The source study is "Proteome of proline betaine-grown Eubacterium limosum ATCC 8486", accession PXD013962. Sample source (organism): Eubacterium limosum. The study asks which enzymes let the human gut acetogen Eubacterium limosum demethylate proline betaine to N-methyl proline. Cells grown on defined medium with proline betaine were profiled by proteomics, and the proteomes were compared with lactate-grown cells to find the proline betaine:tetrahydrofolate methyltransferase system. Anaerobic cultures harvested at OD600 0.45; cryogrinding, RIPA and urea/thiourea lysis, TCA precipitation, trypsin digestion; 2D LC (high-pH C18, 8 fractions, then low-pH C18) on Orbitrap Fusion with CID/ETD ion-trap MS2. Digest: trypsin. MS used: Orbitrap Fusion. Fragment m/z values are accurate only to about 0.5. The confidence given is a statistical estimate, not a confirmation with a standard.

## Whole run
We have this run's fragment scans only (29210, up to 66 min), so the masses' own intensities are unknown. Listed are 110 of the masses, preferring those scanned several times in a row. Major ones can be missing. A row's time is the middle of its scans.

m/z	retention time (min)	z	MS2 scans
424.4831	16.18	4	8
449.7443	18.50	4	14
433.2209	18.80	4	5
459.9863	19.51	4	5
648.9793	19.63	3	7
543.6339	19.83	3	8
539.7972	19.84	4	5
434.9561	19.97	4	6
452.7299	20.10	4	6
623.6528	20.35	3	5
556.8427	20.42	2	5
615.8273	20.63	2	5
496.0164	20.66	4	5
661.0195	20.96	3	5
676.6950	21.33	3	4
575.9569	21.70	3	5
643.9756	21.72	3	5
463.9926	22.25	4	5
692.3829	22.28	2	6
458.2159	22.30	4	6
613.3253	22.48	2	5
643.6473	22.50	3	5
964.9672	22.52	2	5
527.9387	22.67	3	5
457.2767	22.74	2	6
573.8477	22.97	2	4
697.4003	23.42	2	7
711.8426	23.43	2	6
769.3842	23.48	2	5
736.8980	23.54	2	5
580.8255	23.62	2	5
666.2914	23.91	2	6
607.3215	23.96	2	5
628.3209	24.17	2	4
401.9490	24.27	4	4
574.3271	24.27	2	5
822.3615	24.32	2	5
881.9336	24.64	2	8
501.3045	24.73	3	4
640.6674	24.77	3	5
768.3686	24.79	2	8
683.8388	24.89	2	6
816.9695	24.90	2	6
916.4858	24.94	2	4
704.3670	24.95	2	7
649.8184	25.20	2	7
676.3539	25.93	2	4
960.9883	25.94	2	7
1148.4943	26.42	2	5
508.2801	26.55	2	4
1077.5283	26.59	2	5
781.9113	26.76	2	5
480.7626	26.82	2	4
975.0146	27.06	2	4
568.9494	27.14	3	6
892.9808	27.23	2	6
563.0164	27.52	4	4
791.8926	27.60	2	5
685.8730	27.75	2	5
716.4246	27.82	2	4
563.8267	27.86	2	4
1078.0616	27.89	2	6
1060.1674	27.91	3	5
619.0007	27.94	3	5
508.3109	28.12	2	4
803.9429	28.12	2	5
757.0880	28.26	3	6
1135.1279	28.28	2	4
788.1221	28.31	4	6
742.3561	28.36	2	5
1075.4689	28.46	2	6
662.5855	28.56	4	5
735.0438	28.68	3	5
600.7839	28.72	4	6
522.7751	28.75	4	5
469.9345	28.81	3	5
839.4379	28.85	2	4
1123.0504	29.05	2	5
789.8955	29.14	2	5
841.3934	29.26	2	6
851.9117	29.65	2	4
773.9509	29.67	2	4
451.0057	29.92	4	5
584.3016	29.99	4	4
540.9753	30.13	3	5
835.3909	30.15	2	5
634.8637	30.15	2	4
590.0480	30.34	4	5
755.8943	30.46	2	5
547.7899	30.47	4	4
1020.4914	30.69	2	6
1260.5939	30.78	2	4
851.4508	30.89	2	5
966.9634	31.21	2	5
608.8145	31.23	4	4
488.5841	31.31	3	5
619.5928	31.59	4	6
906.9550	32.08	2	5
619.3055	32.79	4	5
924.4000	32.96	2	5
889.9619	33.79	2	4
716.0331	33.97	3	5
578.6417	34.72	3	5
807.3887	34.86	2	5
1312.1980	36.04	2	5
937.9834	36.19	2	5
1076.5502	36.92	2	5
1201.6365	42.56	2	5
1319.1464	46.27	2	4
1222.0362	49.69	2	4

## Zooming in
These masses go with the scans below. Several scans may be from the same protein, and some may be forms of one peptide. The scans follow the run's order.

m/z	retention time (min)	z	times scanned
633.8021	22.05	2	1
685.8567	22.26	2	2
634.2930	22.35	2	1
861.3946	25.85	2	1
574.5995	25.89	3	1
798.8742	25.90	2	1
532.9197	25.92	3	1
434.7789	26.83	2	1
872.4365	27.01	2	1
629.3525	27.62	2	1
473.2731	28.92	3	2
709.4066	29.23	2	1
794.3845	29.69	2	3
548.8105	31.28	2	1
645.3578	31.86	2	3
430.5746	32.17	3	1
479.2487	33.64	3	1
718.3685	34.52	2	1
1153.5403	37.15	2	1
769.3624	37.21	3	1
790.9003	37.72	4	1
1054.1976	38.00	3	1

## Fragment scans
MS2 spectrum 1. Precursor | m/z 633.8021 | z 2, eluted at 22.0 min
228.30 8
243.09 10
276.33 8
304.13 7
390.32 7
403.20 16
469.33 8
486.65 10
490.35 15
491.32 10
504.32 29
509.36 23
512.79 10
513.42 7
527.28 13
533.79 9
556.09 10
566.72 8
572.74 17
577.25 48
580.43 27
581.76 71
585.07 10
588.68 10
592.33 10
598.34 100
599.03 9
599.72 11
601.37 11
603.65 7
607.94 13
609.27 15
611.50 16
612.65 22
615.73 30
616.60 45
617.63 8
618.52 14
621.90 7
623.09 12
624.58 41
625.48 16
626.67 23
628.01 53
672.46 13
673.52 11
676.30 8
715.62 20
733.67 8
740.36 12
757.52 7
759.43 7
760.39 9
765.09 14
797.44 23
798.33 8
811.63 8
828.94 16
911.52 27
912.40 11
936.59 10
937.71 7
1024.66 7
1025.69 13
Proposed peptide: EILNGYSGEER
How sure: 99%
Identified fragments: 243.09 -> b(2) | 304.13 -> y(2) | 390.32 -> y(7)-H2O++ | 490.35 -> y(4) | 509.36 -> b(5)-H2O | 512.79 -> y(9)++ | 527.28 -> b(5) | 577.25 -> y(5) | 624.58 -> precursor-H2O++ | 672.46 -> b(6)-H2O | 740.36 -> y(6) | 759.43 -> b(7)-H2O | 760.39 -> b(7)-NH3 | 797.44 -> y(7) | 798.33 -> y(7) isotope | 911.52 -> y(8) | 912.40 -> y(8) isotope | 1024.66 -> y(9)

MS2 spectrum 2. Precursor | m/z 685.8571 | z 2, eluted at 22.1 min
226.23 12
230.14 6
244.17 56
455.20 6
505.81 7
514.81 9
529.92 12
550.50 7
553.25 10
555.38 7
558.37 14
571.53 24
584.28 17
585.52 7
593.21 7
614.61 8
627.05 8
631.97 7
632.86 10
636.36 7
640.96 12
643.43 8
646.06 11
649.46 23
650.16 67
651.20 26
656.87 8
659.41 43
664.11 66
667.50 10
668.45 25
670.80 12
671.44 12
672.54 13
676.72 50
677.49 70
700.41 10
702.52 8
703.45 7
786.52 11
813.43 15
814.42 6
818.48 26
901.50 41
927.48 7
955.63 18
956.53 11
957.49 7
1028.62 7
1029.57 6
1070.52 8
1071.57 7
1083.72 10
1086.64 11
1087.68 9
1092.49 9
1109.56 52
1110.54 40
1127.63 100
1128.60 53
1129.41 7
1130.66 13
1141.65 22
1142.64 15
Proposed peptide: TQADHFINTVPK
How sure: 99%
Identified fragments: 226.23 -> y(2)-H2O | 230.14 -> b(2) | 244.17 -> y(2) | 514.81 -> b(9)++ | 553.25 -> b(5) | 558.37 -> y(5) | 571.53 -> y(10)++ | 671.44 -> y(6) | 676.72 -> precursor-H2O++ | 700.41 -> b(6) | 813.43 -> b(7) | 814.42 -> b(7) isotope | 818.48 -> y(7) | 927.48 -> b(8) | 955.63 -> y(8) | 956.53 -> y(8) isotope | 1028.62 -> b(9) | 1070.52 -> y(9) | 1109.56 -> b(10)-H2O | 1110.54 -> b(10)-H2O isotope | 1127.63 -> b(10) | 1128.60 -> b(10) isotope | 1141.65 -> y(10) | 1142.64 -> y(10) isotope

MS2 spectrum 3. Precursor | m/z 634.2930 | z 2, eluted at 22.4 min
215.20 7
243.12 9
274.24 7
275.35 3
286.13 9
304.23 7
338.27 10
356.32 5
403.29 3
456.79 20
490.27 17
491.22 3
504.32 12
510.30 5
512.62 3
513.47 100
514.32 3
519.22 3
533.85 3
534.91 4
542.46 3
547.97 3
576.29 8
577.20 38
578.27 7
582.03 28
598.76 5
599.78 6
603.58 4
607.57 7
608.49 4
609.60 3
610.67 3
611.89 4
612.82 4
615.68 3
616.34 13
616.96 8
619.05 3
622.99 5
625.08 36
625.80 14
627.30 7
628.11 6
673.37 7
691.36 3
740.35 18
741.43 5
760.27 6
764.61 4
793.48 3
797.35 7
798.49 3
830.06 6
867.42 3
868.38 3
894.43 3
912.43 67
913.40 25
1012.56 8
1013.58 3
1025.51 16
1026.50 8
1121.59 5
Compared with scan 1, the neutral mass is about 0.98 Da heavier. The peaks in common include that scan's b(2), y(2), y(4), y(5), y(6) and y(7).
Proposed peptide: EILN[Deamidated]GYSGEER
How sure: 99%
Identified fragments: 215.20 -> a(2) | 243.12 -> b(2) | 286.13 -> y(2)-H2O | 304.23 -> y(2) | 338.27 -> b(3)-H2O | 356.32 -> b(3) | 456.79 -> y(8)++ | 490.27 -> y(4) | 491.22 -> y(4) isotope | 504.32 -> y(9)-H2O++ | 510.30 -> b(5)-H2O | 513.47 -> y(9)++ | 577.20 -> y(5) | 578.27 -> y(5) isotope | 625.08 -> precursor-H2O++ | 673.37 -> b(6)-H2O | 691.36 -> b(6) | 740.35 -> y(6) | 741.43 -> y(6) isotope | 797.35 -> y(7) | 798.49 -> y(7) isotope | 894.43 -> y(8)-H2O | 912.43 -> y(8) | 913.40 -> y(8) isotope | 1025.51 -> y(9) | 1026.50 -> y(9) isotope | 1121.59 -> y(10)-NH3

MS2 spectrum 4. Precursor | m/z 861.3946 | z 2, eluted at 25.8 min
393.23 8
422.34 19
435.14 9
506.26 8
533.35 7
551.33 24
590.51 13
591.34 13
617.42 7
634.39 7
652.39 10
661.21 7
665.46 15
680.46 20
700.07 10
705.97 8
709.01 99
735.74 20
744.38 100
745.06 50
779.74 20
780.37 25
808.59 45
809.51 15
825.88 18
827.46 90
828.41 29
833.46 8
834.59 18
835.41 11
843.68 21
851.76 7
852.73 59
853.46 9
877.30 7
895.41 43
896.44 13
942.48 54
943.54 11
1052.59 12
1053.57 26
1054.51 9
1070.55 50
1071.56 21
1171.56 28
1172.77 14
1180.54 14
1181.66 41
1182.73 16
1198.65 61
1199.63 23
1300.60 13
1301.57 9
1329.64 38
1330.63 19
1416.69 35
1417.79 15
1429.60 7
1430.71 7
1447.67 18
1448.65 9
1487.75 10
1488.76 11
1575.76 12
Proposed peptide: YAASMQQDFEEFKK
How sure: 99%
Identified fragments: 393.23 -> b(4) | 422.34 -> y(3) | 506.26 -> b(5)-H2O | 533.35 -> y(4)-H2O | 551.33 -> y(4) | 634.39 -> b(6)-H2O | 652.39 -> b(6) | 665.46 -> y(10)++ | 680.46 -> y(5) | 709.01 -> y(11)++ | 744.38 -> y(12)++ | 780.37 -> b(7) | 827.46 -> y(6) | 828.41 -> y(6) isotope | 852.73 -> precursor-H2O++ | 877.30 -> b(8)-H2O | 895.41 -> b(8) | 896.44 -> b(8) isotope | 942.48 -> y(7) | 943.54 -> y(7) isotope | 1052.59 -> y(8)-H2O | 1053.57 -> y(8)-NH3 | 1054.51 -> y(8)-NH3 isotope | 1070.55 -> y(8) | 1071.56 -> y(8) isotope | 1171.56 -> b(10) | 1198.65 -> y(9) | 1199.63 -> y(9) isotope | 1300.60 -> b(11) | 1301.57 -> b(11) isotope | 1329.64 -> y(10) | 1330.63 -> y(10) isotope | 1416.69 -> y(11) | 1417.79 -> y(11) isotope | 1429.60 -> b(12)-H2O | 1447.67 -> b(12) | 1448.65 -> b(12) isotope | 1487.75 -> y(12) | 1488.76 -> y(12) isotope | 1575.76 -> b(13)

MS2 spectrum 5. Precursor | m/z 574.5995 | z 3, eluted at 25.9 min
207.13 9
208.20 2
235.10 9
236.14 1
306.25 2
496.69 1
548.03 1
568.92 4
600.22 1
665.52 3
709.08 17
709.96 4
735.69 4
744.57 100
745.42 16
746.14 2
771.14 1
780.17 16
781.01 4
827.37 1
Same neutral mass as scan 4, at another charge and at about the same time. The peaks in common include scan 4's y(6), y(10)++, y(11)++ and y(12)++.
Proposed peptide: YAASMQQDFEEFKK
How sure: 90%
Identified fragments: 207.13 -> a(2) | 235.10 -> b(2) | 306.25 -> b(3) | 568.92 -> precursor-H2O+++ | 665.52 -> y(10)++ | 709.08 -> y(11)++ | 744.57 -> y(12)++ | 780.17 -> b(7) or y(13)++ | 827.37 -> y(6)

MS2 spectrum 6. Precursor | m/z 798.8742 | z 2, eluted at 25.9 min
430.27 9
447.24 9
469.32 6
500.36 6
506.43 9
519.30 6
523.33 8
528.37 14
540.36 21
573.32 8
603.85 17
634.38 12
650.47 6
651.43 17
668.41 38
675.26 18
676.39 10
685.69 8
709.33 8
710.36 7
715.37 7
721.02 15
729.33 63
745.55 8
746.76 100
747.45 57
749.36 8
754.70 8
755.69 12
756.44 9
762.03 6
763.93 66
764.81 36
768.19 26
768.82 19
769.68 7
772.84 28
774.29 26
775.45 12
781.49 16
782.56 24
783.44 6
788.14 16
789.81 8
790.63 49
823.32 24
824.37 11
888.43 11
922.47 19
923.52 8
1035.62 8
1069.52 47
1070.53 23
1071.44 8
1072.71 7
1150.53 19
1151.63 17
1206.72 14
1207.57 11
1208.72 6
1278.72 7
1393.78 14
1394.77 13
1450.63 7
Proposed peptide: VGAYHFVNFDQDGK
How sure: 99%
Identified fragments: 430.27 -> y(4)-NH3 | 447.24 -> y(4) | 500.36 -> a(5) | 528.37 -> b(5) | 603.85 -> y(10)++ | 675.26 -> b(6) | 676.39 -> b(6) isotope | 709.33 -> y(6) | 721.02 -> y(12)++ | 749.36 -> y(13)++ | 756.44 -> b(7)-H2O | 774.29 -> b(7) | 775.45 -> b(7) isotope | 789.81 -> precursor-H2O++ | 823.32 -> y(7) | 824.37 -> y(7) isotope | 888.43 -> b(8) | 922.47 -> y(8) | 923.52 -> y(8) isotope | 1035.62 -> b(9) | 1069.52 -> y(9) | 1070.53 -> y(9) isotope | 1150.53 -> b(10) | 1151.63 -> b(10) isotope | 1278.72 -> b(11) | 1450.63 -> b(13)

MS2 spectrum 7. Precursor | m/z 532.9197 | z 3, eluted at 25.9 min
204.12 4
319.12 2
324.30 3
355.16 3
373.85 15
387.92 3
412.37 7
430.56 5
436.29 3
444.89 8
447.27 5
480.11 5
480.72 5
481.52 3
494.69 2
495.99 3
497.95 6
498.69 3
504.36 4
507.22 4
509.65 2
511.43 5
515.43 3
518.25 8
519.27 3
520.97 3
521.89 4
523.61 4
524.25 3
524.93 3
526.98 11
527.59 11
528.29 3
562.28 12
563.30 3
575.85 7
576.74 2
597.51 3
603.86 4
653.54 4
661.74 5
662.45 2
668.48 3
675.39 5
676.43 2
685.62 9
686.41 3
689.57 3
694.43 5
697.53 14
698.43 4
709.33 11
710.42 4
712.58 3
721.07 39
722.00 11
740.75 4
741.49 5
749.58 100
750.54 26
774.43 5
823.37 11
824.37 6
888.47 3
The same neutral mass as scan 6, at another charge and at about the same time. The peaks in common include that scan's b(7), b(8), y(4), y(6), y(7), y(10)++, y(12)++ and y(13)++.
Proposed peptide: VGAYHFVNFDQDGK
How sure: 99%
Identified fragments: 204.12 -> y(2) | 319.12 -> y(3) | 444.89 -> b(8)++ | 447.27 -> y(4) | 518.25 -> b(9)++ | 528.29 -> b(5) | 562.28 -> y(5) | 563.30 -> y(5) isotope | 575.85 -> b(10)++ | 603.86 -> y(10)++ | 675.39 -> b(6) | 676.43 -> b(6) isotope | 685.62 -> y(11)++ | 697.53 -> b(12)++ | 709.33 -> y(6) | 710.42 -> y(6) isotope | 721.07 -> y(12)++ | 749.58 -> y(13)++ | 774.43 -> b(7) | 823.37 -> y(7) | 824.37 -> y(7) isotope | 888.47 -> b(8)

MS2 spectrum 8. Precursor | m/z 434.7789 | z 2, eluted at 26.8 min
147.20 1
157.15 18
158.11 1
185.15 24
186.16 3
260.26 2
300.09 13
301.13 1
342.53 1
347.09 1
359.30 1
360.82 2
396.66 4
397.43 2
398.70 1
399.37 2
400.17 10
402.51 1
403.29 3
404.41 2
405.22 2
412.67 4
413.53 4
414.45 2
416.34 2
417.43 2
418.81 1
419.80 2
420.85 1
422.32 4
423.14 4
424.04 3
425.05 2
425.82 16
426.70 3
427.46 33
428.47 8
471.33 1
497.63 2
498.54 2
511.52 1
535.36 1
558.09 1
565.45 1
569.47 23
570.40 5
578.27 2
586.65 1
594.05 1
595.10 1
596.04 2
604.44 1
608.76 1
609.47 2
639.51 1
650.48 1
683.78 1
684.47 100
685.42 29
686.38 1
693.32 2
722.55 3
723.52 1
Proposed peptide: ALDPLVIK
How sure: 99%
Identified fragments: 157.15 -> a(2) | 185.15 -> b(2) | 300.09 -> b(3) | 399.37 -> y(7)++ | 425.82 -> precursor-H2O++ | 569.47 -> y(5) | 570.40 -> y(5) isotope | 609.47 -> b(6) | 684.47 -> y(6) | 685.42 -> y(6) isotope | 722.55 -> b(7) | 723.52 -> b(7) isotope

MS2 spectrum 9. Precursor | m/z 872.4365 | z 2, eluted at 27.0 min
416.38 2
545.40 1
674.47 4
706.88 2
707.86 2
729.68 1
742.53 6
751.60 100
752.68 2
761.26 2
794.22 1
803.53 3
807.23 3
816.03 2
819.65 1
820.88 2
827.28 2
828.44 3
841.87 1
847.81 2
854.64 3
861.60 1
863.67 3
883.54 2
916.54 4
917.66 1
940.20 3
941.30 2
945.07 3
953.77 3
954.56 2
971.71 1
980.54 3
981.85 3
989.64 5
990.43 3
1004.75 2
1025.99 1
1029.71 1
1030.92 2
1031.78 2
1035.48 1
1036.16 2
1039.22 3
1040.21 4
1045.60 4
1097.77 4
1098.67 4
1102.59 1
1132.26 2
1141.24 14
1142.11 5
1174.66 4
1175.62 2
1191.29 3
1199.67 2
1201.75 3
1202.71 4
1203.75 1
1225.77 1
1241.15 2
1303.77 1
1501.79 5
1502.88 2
Proposed peptide: LEPTEEELEEEIKR
How sure: 99%
Identified fragments: 416.38 -> y(3) | 545.40 -> y(4) | 674.47 -> y(5) | 751.60 -> y(12)++ | 803.53 -> y(6) | 828.44 -> b(7) | 863.67 -> precursor-H2O++ | 916.54 -> y(7) | 917.66 -> y(7) isotope | 1045.60 -> y(8) | 1174.66 -> y(9) | 1175.62 -> y(9) isotope | 1501.79 -> y(12) | 1502.88 -> y(12) isotope

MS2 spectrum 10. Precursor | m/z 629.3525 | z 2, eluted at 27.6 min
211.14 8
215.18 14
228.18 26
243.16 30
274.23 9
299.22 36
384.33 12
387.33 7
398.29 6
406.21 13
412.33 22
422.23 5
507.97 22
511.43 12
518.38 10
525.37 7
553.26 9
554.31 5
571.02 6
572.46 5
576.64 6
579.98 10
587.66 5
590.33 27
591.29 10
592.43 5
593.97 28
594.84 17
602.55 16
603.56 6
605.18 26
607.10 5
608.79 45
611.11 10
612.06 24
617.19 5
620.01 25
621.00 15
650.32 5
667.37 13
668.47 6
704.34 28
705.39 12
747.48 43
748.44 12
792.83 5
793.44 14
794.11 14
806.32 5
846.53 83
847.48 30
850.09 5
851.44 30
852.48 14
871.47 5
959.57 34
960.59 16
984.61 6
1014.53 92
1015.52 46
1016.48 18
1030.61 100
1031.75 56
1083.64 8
Proposed peptide: VQAIVNDMIVR
How sure: 99%
Identified fragments: 211.14 -> b(2)-NH3 | 228.18 -> b(2) | 274.23 -> y(2) | 299.22 -> b(3) | 384.33 -> a(4) | 387.33 -> y(3) | 412.33 -> b(4) | 511.43 -> b(5) | 518.38 -> y(4) | 579.98 -> y(10)++ | 747.48 -> y(6) | 748.44 -> y(6) isotope | 846.53 -> y(7) | 847.48 -> y(7) isotope | 871.47 -> b(8) | 959.57 -> y(8) | 960.59 -> y(8) isotope | 984.61 -> b(9) | 1030.61 -> y(9) | 1031.75 -> y(9) isotope | 1083.64 -> b(10)

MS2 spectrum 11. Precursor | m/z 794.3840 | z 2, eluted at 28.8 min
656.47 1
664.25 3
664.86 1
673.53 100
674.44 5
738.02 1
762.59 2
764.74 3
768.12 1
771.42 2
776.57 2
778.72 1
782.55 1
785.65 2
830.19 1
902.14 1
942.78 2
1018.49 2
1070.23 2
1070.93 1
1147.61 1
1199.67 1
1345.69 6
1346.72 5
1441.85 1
Proposed peptide: LEPTEEELEEEIK
How sure: 99%
Identified fragments: 664.25 -> y(11)-H2O++ | 673.53 -> y(11)++ | 1345.69 -> y(11) | 1346.72 -> y(11) isotope

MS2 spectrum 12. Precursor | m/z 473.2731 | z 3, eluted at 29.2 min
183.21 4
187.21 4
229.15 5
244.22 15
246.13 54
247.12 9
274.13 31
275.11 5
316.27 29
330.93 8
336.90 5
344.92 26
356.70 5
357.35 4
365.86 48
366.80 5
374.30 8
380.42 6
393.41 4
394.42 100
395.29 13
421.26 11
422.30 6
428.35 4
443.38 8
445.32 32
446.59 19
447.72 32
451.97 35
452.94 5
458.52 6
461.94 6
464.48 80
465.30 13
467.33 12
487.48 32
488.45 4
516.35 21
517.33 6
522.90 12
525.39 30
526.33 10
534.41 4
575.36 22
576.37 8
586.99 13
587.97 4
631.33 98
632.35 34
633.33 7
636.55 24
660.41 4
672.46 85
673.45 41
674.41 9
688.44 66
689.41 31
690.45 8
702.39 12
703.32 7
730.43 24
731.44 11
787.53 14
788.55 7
Proposed peptide: KAIDFLVDAAQVK
How sure: 99%
Identified fragments: 183.21 -> b(2)-NH3 | 229.15 -> y(2)-NH3 | 246.13 -> y(2) | 316.27 -> y(6)++ | 344.92 -> b(6)++ | 365.86 -> y(7)++ | 374.30 -> y(3) | 394.42 -> b(7)++ | 445.32 -> y(4) | 451.97 -> b(8)++ | 467.33 -> precursor-H2O+++ | 487.48 -> b(9)++ | 516.35 -> y(5) | 517.33 -> y(5) isotope | 522.90 -> b(10)++ | 575.36 -> b(5) | 576.37 -> b(5) isotope | 586.99 -> b(11)++ | 631.33 -> y(6) | 632.35 -> y(6) isotope | 636.55 -> b(12)++ or y(12)-H2O++ | 688.44 -> b(6) | 689.41 -> b(6) isotope | 730.43 -> y(7) | 731.44 -> y(7) isotope | 787.53 -> b(7) | 788.55 -> b(7) isotope

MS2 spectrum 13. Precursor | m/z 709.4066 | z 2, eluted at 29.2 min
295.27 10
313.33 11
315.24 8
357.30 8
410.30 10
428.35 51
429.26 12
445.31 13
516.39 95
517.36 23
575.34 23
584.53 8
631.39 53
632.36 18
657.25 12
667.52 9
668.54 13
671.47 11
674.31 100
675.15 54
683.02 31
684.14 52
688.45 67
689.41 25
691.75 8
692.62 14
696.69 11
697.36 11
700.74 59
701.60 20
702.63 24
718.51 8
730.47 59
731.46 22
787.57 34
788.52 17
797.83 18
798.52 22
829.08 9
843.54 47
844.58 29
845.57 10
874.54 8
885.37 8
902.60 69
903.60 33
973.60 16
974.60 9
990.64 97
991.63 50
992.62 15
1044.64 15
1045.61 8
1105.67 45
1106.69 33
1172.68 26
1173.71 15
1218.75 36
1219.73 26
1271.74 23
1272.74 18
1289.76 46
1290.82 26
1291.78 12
The same neutral mass as scan 12, in a different charge state and at about the same time. Shared peaks include scan 12's b(5), b(6), b(7), y(4), y(5), y(6) and y(7).
Proposed peptide: KAIDFLVDAAQVK
How sure: 99%
Identified fragments: 295.27 -> b(3)-H2O | 313.33 -> b(3) | 357.30 -> y(3)-NH3 | 410.30 -> b(4)-H2O | 428.35 -> b(4) | 429.26 -> b(4) isotope | 445.31 -> y(4) | 516.39 -> y(5) | 517.36 -> y(5) isotope | 575.34 -> b(5) | 631.39 -> y(6) | 632.36 -> y(6) isotope | 671.47 -> b(6)-NH3 | 688.45 -> b(6) | 689.41 -> b(6) isotope | 700.74 -> precursor-H2O++ | 730.47 -> y(7) | 731.46 -> y(7) isotope | 787.57 -> b(7) | 788.52 -> b(7) isotope | 843.54 -> y(8) | 844.58 -> y(8) isotope | 874.54 -> a(8) | 902.60 -> b(8) | 903.60 -> b(8) isotope | 973.60 -> b(9) | 974.60 -> b(9) isotope | 990.64 -> y(9) | 991.63 -> y(9) isotope | 1044.64 -> b(10) | 1045.61 -> b(10) isotope | 1105.67 -> y(10) | 1106.69 -> y(10) isotope | 1172.68 -> b(11) | 1173.71 -> b(11) isotope | 1218.75 -> y(11) | 1219.73 -> y(11) isotope | 1271.74 -> b(12) | 1289.76 -> y(12) | 1290.82 -> y(12) isotope

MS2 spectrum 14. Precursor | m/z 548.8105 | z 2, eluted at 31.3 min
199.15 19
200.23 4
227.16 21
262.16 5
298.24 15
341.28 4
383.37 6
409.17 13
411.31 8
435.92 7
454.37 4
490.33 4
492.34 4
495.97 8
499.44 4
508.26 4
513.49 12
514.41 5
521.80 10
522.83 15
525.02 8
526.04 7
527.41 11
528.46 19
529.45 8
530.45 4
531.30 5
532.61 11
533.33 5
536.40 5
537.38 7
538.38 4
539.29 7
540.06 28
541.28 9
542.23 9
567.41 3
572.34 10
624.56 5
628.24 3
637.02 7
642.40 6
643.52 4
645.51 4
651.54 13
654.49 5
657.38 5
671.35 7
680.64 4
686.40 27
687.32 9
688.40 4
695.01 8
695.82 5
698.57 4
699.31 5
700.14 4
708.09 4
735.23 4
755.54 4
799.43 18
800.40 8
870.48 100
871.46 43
Proposed peptide: LIALNYFSR
How sure: 99%
Identified fragments: 199.15 -> a(2) | 227.16 -> b(2) | 262.16 -> y(2) | 298.24 -> b(3) | 409.17 -> y(3) | 411.31 -> b(4) | 508.26 -> b(5)-NH3 | 540.06 -> precursor-H2O++ | 572.34 -> y(4) | 671.35 -> b(6)-NH3 | 686.40 -> y(5) | 687.32 -> y(5) isotope | 799.43 -> y(6) | 800.40 -> y(6) isotope | 870.48 -> y(7) | 871.46 -> y(7) isotope

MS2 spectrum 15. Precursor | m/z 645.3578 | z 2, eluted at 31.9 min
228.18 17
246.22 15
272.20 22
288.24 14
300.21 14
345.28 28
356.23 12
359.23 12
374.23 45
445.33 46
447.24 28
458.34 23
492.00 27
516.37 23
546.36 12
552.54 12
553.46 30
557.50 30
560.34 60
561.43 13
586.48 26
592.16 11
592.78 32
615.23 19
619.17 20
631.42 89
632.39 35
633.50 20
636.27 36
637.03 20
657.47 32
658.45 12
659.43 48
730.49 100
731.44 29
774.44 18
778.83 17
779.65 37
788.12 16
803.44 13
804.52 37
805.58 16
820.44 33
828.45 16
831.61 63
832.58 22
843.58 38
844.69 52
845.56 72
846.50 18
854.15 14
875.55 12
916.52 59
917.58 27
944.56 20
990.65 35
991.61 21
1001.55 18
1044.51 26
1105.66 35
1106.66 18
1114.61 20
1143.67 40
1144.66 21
Compared with scan 12, this peptide measures about 128.10 Da lighter. Shared peaks include that scan's y(2), y(3), y(4), y(5), y(6) and y(7). Shifted by that mass: that scan's b(5) to 447.24 (b(4) here), b(6) to 560.34 (b(5) here), b(7) to 659.43 (b(6) here).
Proposed peptide: AIDFLVDAAQVK
How sure: 99%
Identified fragments: 228.18 -> y(2)-H2O | 246.22 -> y(2) | 272.20 -> a(3) | 300.21 -> b(3) | 356.23 -> y(3)-H2O | 374.23 -> y(3) | 445.33 -> y(4) | 447.24 -> b(4) | 516.37 -> y(5) | 553.46 -> y(10)++ | 560.34 -> b(5) | 561.43 -> b(5) isotope | 631.42 -> y(6) | 632.39 -> y(6) isotope | 636.27 -> precursor-H2O++ | 659.43 -> b(6) | 730.49 -> y(7) | 731.44 -> y(7) isotope | 774.44 -> b(7) | 843.58 -> y(8) | 845.56 -> b(8) | 846.50 -> b(8) isotope | 916.52 -> b(9) | 917.58 -> b(9) isotope | 990.65 -> y(9) | 991.61 -> y(9) isotope | 1044.51 -> b(10) | 1105.66 -> y(10) | 1106.66 -> y(10) isotope | 1143.67 -> b(11) | 1144.66 -> b(11) isotope

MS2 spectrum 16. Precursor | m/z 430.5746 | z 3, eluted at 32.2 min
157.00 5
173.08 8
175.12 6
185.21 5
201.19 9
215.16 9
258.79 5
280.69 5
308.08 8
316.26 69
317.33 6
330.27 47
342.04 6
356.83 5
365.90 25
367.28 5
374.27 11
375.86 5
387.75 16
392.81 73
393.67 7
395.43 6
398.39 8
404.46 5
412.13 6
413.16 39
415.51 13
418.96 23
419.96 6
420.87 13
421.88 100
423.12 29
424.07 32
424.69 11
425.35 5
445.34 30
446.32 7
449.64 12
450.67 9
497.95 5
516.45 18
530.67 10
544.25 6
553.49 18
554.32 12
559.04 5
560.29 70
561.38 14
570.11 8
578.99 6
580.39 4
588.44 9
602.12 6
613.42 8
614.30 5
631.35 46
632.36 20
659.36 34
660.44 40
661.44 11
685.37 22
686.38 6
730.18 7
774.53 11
The same neutral mass as scan 15, at another charge and at about the same time. Recurring here: that scan's b(5), b(6), b(7), y(3), y(4), y(5), y(6) and y(10)++.
Proposed peptide: AIDFLVDAAQVK
How sure: 99%
Identified fragments: 185.21 -> b(2) | 316.26 -> y(6)++ | 330.27 -> b(6)++ | 365.90 -> y(7)++ | 374.27 -> y(3) | 387.75 -> b(7)++ | 424.69 -> precursor-H2O+++ | 445.34 -> y(4) | 446.32 -> y(4) isotope | 516.45 -> y(5) | 553.49 -> y(10)++ | 560.29 -> b(5) | 561.38 -> b(5) isotope | 631.35 -> y(6) | 632.36 -> y(6) isotope | 659.36 -> b(6) | 774.53 -> b(7)

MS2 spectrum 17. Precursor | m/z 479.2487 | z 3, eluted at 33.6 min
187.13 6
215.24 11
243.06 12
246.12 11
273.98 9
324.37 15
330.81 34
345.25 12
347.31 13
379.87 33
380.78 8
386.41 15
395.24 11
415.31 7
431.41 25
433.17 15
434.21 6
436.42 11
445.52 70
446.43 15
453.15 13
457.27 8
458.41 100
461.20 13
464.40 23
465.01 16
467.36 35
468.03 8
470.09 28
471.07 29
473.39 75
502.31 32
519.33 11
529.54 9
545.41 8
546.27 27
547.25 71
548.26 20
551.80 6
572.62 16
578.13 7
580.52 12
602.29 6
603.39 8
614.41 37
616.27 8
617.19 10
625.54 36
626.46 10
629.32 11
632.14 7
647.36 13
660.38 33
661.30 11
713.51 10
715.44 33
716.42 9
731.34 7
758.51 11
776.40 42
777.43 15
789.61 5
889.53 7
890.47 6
Proposed peptide: ADFVLTEIAEAEK
How sure: 99%
Identified fragments: 187.13 -> b(2) | 324.37 -> b(6)++ | 330.81 -> y(6)++ | 347.31 -> y(3) | 379.87 -> b(7)-H2O++ | 395.24 -> y(7)++ | 415.31 -> b(4)-H2O | 433.17 -> b(4) | 434.21 -> b(4) isotope | 445.52 -> b(8)++ or y(8)++ | 473.39 -> precursor-H2O+++ | 502.31 -> y(9)++ | 545.41 -> b(10)++ | 546.27 -> b(5) | 547.25 -> y(5) | 548.26 -> y(5) isotope | 551.80 -> y(10)++ | 616.27 -> y(11)-H2O++ | 625.54 -> y(11)++ | 629.32 -> b(6)-H2O | 647.36 -> b(6) | 660.38 -> y(6) | 661.30 -> y(6) isotope | 776.40 -> b(7) | 777.43 -> b(7) isotope | 889.53 -> b(8)

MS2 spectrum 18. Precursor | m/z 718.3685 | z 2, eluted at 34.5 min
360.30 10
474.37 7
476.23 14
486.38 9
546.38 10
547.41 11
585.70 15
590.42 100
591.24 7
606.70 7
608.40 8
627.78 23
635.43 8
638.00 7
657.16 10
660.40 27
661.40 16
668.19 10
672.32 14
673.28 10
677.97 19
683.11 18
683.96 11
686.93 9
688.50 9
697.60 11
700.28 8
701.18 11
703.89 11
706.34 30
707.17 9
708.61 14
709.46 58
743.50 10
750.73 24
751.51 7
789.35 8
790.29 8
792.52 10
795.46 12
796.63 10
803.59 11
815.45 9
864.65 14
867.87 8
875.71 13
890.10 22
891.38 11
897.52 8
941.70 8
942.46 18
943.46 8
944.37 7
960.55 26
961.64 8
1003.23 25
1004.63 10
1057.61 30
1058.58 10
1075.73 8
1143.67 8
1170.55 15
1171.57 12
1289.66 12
The same neutral mass as scan 17, at another charge. Recurring here: scan 17's b(5), y(5) and y(6).
Proposed peptide: ADFVLTEIAEAEK
How sure: 99%
Identified fragments: 476.23 -> y(4) | 546.38 -> b(5) | 547.41 -> y(5) | 660.40 -> y(6) | 661.40 -> y(6) isotope | 683.11 -> y(12)++ | 709.46 -> precursor-H2O++ | 789.35 -> y(7) | 942.46 -> b(9)-H2O | 943.46 -> b(9)-H2O isotope | 960.55 -> b(9) | 961.64 -> b(9) isotope | 1289.66 -> b(12)

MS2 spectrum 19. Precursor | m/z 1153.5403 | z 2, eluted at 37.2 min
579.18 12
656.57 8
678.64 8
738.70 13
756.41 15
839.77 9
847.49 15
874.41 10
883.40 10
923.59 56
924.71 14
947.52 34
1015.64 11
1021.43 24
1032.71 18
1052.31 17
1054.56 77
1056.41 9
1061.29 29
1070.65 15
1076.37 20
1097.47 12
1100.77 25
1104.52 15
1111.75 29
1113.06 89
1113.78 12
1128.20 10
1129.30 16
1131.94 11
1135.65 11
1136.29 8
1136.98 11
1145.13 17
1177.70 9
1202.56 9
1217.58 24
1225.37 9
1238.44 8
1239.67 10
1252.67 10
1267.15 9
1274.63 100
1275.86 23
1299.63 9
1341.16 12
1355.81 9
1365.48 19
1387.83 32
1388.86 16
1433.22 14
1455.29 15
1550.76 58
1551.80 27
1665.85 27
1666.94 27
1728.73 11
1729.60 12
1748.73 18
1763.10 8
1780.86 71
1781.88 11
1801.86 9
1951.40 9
Proposed peptide: GQGLGLN[Deamidated]DYLGYMGSTVEQFR
How sure: 95%
Identified fragments: 756.41 -> b(8) | 923.59 -> y(8) | 924.71 -> y(8) isotope | 947.52 -> y(16)++ | 1015.64 -> b(10)-NH3 | 1032.71 -> y(18)++ or b(10) | 1054.56 -> y(9) | 1061.29 -> y(19)++ | 1217.58 -> y(10) | 1252.67 -> b(12) | 1274.63 -> y(11) | 1387.83 -> y(12) | 1388.86 -> y(12) isotope | 1550.76 -> y(13) | 1551.80 -> y(13) isotope | 1665.85 -> y(14) | 1666.94 -> y(14) isotope | 1780.86 -> y(15) | 1781.88 -> y(15) isotope

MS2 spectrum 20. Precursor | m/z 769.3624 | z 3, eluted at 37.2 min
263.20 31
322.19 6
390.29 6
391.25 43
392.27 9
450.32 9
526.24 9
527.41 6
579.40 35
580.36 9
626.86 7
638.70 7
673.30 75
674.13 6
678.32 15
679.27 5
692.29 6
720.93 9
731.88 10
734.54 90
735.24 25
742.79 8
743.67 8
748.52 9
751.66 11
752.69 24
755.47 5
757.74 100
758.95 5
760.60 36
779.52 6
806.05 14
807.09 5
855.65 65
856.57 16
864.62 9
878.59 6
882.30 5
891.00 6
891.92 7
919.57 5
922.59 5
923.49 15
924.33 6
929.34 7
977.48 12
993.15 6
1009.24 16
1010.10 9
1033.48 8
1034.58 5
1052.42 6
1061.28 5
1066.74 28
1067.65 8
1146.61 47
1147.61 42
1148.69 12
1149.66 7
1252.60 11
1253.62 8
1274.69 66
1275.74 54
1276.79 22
The same neutral mass as scan 19, in a different charge state and at about the same time. Shared peaks include scan 19's b(12), y(8), y(11) and y(19)++.
Proposed peptide: GQGLGLN[Deamidated]DYLGYMGSTVEQFR
How sure: 70%
Alternative assignments: GQ[Deamidated]GLGLNDYLGYMGSTVEQFR, probability 5%
The site of the modification is ambiguous.
Identified fragments for the first candidate: 322.19 -> y(2) | 390.29 -> y(6)++ | 450.32 -> y(3) | 526.24 -> b(6) | 579.40 -> y(4) | 580.36 -> y(4) isotope | 626.86 -> b(12)++ | 678.32 -> y(5) | 679.27 -> y(5) isotope | 692.29 -> b(13)++ | 720.93 -> b(14)++ | 755.47 -> b(15)-H2O++ | 779.52 -> y(6) | 806.05 -> b(16)-H2O++ | 855.65 -> b(17)-H2O++ | 864.62 -> b(17)++ | 891.00 -> y(15)++ | 919.57 -> b(9) | 923.49 -> y(8) | 924.33 -> y(8) isotope | 993.15 -> b(19)++ | 1061.28 -> y(19)++ | 1066.74 -> b(20)++ | 1252.60 -> b(12) | 1253.62 -> b(12) isotope | 1274.69 -> y(11) | 1275.74 -> y(11) isotope

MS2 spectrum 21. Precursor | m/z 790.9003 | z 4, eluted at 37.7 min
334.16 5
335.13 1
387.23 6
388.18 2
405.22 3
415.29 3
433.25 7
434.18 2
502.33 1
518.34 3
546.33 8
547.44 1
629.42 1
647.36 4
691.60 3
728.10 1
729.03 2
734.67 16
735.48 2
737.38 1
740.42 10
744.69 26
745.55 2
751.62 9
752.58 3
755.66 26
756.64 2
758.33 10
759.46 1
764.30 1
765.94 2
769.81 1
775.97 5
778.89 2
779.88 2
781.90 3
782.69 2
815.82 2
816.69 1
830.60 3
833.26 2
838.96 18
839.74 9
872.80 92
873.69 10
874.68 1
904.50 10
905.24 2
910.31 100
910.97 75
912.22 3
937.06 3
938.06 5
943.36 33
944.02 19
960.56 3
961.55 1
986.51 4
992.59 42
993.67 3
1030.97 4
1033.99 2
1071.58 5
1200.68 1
Against scan 17, this peptide measures about 1724.85 Da heavier. Recurring here: scan 17's b(4), b(5) and b(6).
Proposed peptide: ADFVLTEIAEAEKLEPTEEELEEEIKR
How sure: 99%
Identified fragments: 334.16 -> b(3) | 405.22 -> a(4) | 415.29 -> b(4)-H2O | 433.25 -> b(4) | 434.18 -> b(4) isotope | 518.34 -> a(5) | 546.33 -> b(5) | 547.44 -> b(5) isotope | 647.36 -> b(6) | 734.67 -> y(18)+++ | 751.62 -> y(12)++ | 758.33 -> y(19)+++ or b(7)-H2O | 765.94 -> b(14)++ | 830.60 -> b(15)++ | 838.96 -> y(21)+++ | 872.80 -> y(14)++ or y(22)+++ | 904.50 -> y(23)-H2O+++ or y(23)-NH3+++ | 910.31 -> y(23)+++ | 943.36 -> y(24)+++ | 960.56 -> b(9) | 961.55 -> b(9) isotope | 1071.58 -> b(10)-H2O

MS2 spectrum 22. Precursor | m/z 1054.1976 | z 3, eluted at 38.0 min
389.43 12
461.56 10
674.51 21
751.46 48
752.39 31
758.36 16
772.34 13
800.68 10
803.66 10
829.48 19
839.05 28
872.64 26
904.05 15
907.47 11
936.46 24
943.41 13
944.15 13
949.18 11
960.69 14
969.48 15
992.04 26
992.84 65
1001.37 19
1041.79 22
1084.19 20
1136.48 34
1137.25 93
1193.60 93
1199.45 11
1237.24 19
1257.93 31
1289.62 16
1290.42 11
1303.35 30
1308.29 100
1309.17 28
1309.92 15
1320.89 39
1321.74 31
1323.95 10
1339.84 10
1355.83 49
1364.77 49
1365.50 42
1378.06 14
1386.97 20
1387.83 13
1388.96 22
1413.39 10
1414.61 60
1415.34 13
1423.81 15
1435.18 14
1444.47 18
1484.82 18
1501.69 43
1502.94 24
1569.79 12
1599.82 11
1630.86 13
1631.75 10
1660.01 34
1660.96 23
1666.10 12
Against scan 9, this peptide measures about 1416.71 Da heavier. The peaks in common include that scan's y(5), y(12) and y(12)++.
Proposed peptide: ADFVLTEIAEAEKLEPTEEELEEEIKR
How sure: 99%
Identified fragments: 674.51 -> y(5) | 751.46 -> y(12)++ | 758.36 -> b(7)-H2O or y(19)+++ | 839.05 -> y(21)+++ | 872.64 -> y(14)++ or y(22)+++ | 936.46 -> y(15)++ | 943.41 -> y(24)+++ or b(9)-NH3 | 1001.37 -> y(16)++ | 1136.48 -> y(19)++ | 1193.60 -> y(20)++ | 1257.93 -> y(21)++ | 1289.62 -> b(12) | 1290.42 -> b(12) isotope | 1303.35 -> y(10) | 1308.29 -> y(22)++ | 1355.83 -> y(23)-H2O++ | 1364.77 -> y(23)++ | 1414.61 -> y(24)++ | 1484.82 -> b(26)-H2O++ or y(12)-NH3 | 1501.69 -> y(12) | 1630.86 -> y(13) | 1631.75 -> y(13) isotope | 1660.01 -> b(15) | 1660.96 -> b(15) isotope

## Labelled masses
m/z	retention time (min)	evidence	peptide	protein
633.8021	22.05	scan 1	EILNGYSGEER	GH25 family lysozyme (A0AAC9QWC0)
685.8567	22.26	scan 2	TQADHFINTVPK	GH25 family lysozyme (A0AAC9QWC0)
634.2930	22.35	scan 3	EILN[Deamidated]GYSGEER	GH25 family lysozyme (A0AAC9QWC0)
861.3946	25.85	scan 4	YAASMQQDFEEFKK	tig
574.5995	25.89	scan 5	YAASMQQDFEEFKK	tig
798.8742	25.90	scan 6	VGAYHFVNFDQDGK	GH25 family lysozyme (A0AAC9QWC0)
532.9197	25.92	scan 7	VGAYHFVNFDQDGK	GH25 family lysozyme (A0AAC9QWC0)
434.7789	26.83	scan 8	ALDPLVIK	DUF3786 domain-containing protein (A0ABT5UIF0)
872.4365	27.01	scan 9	LEPTEEELEEEIKR	tig
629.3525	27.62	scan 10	VQAIVNDMIVR	GH25 family lysozyme (A0AAC9QWC0)
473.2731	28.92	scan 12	KAIDFLVDAAQVK	tig
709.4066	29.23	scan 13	KAIDFLVDAAQVK	tig
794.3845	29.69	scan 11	LEPTEEELEEEIK	tig
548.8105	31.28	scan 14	LIALNYFSR	DUF3786 domain-containing protein (A0ABT5UIF0)
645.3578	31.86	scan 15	AIDFLVDAAQVK	tig
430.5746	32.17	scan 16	AIDFLVDAAQVK	tig
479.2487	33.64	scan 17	ADFVLTEIAEAEK	tig
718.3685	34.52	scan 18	ADFVLTEIAEAEK	tig
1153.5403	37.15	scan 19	GQGLGLN[Deamidated]DYLGYMGSTVEQFR	tig
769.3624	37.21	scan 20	GQGLGLN[Deamidated]DYLGYMGSTVEQFR (uncertain)	tig, if the peptide is right
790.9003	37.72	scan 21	ADFVLTEIAEAEKLEPTEEELEEEIKR	tig
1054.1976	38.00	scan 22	ADFVLTEIAEAEKLEPTEEELEEEIKR	tig

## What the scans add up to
- Scans 1, 2, 3, 6, 7 and 10: 4 peptides of GH25 family lysozyme (B2M23_15480, A0AAC9QWC0). These scans cover residues 98-123, 150-160 and 218-228 of its 247 residues.
- Scans 4, 5, 9, 11, 12, 13, 15, 16, 17, 18, 19, 21 and 22: 8 peptides of Trigger factor (tig, A0AAC9QTY8). These scans cover residues 325-345, 358-398 and 416-428 of its 428 residues. Scan 20 may belong here too.
- Scans 8 and 14: 2 peptides of DUF3786 domain-containing protein (PTZ04_00190, A0ABT5UIF0). These scans cover residues 27-34 and 81-89 of its 224 residues.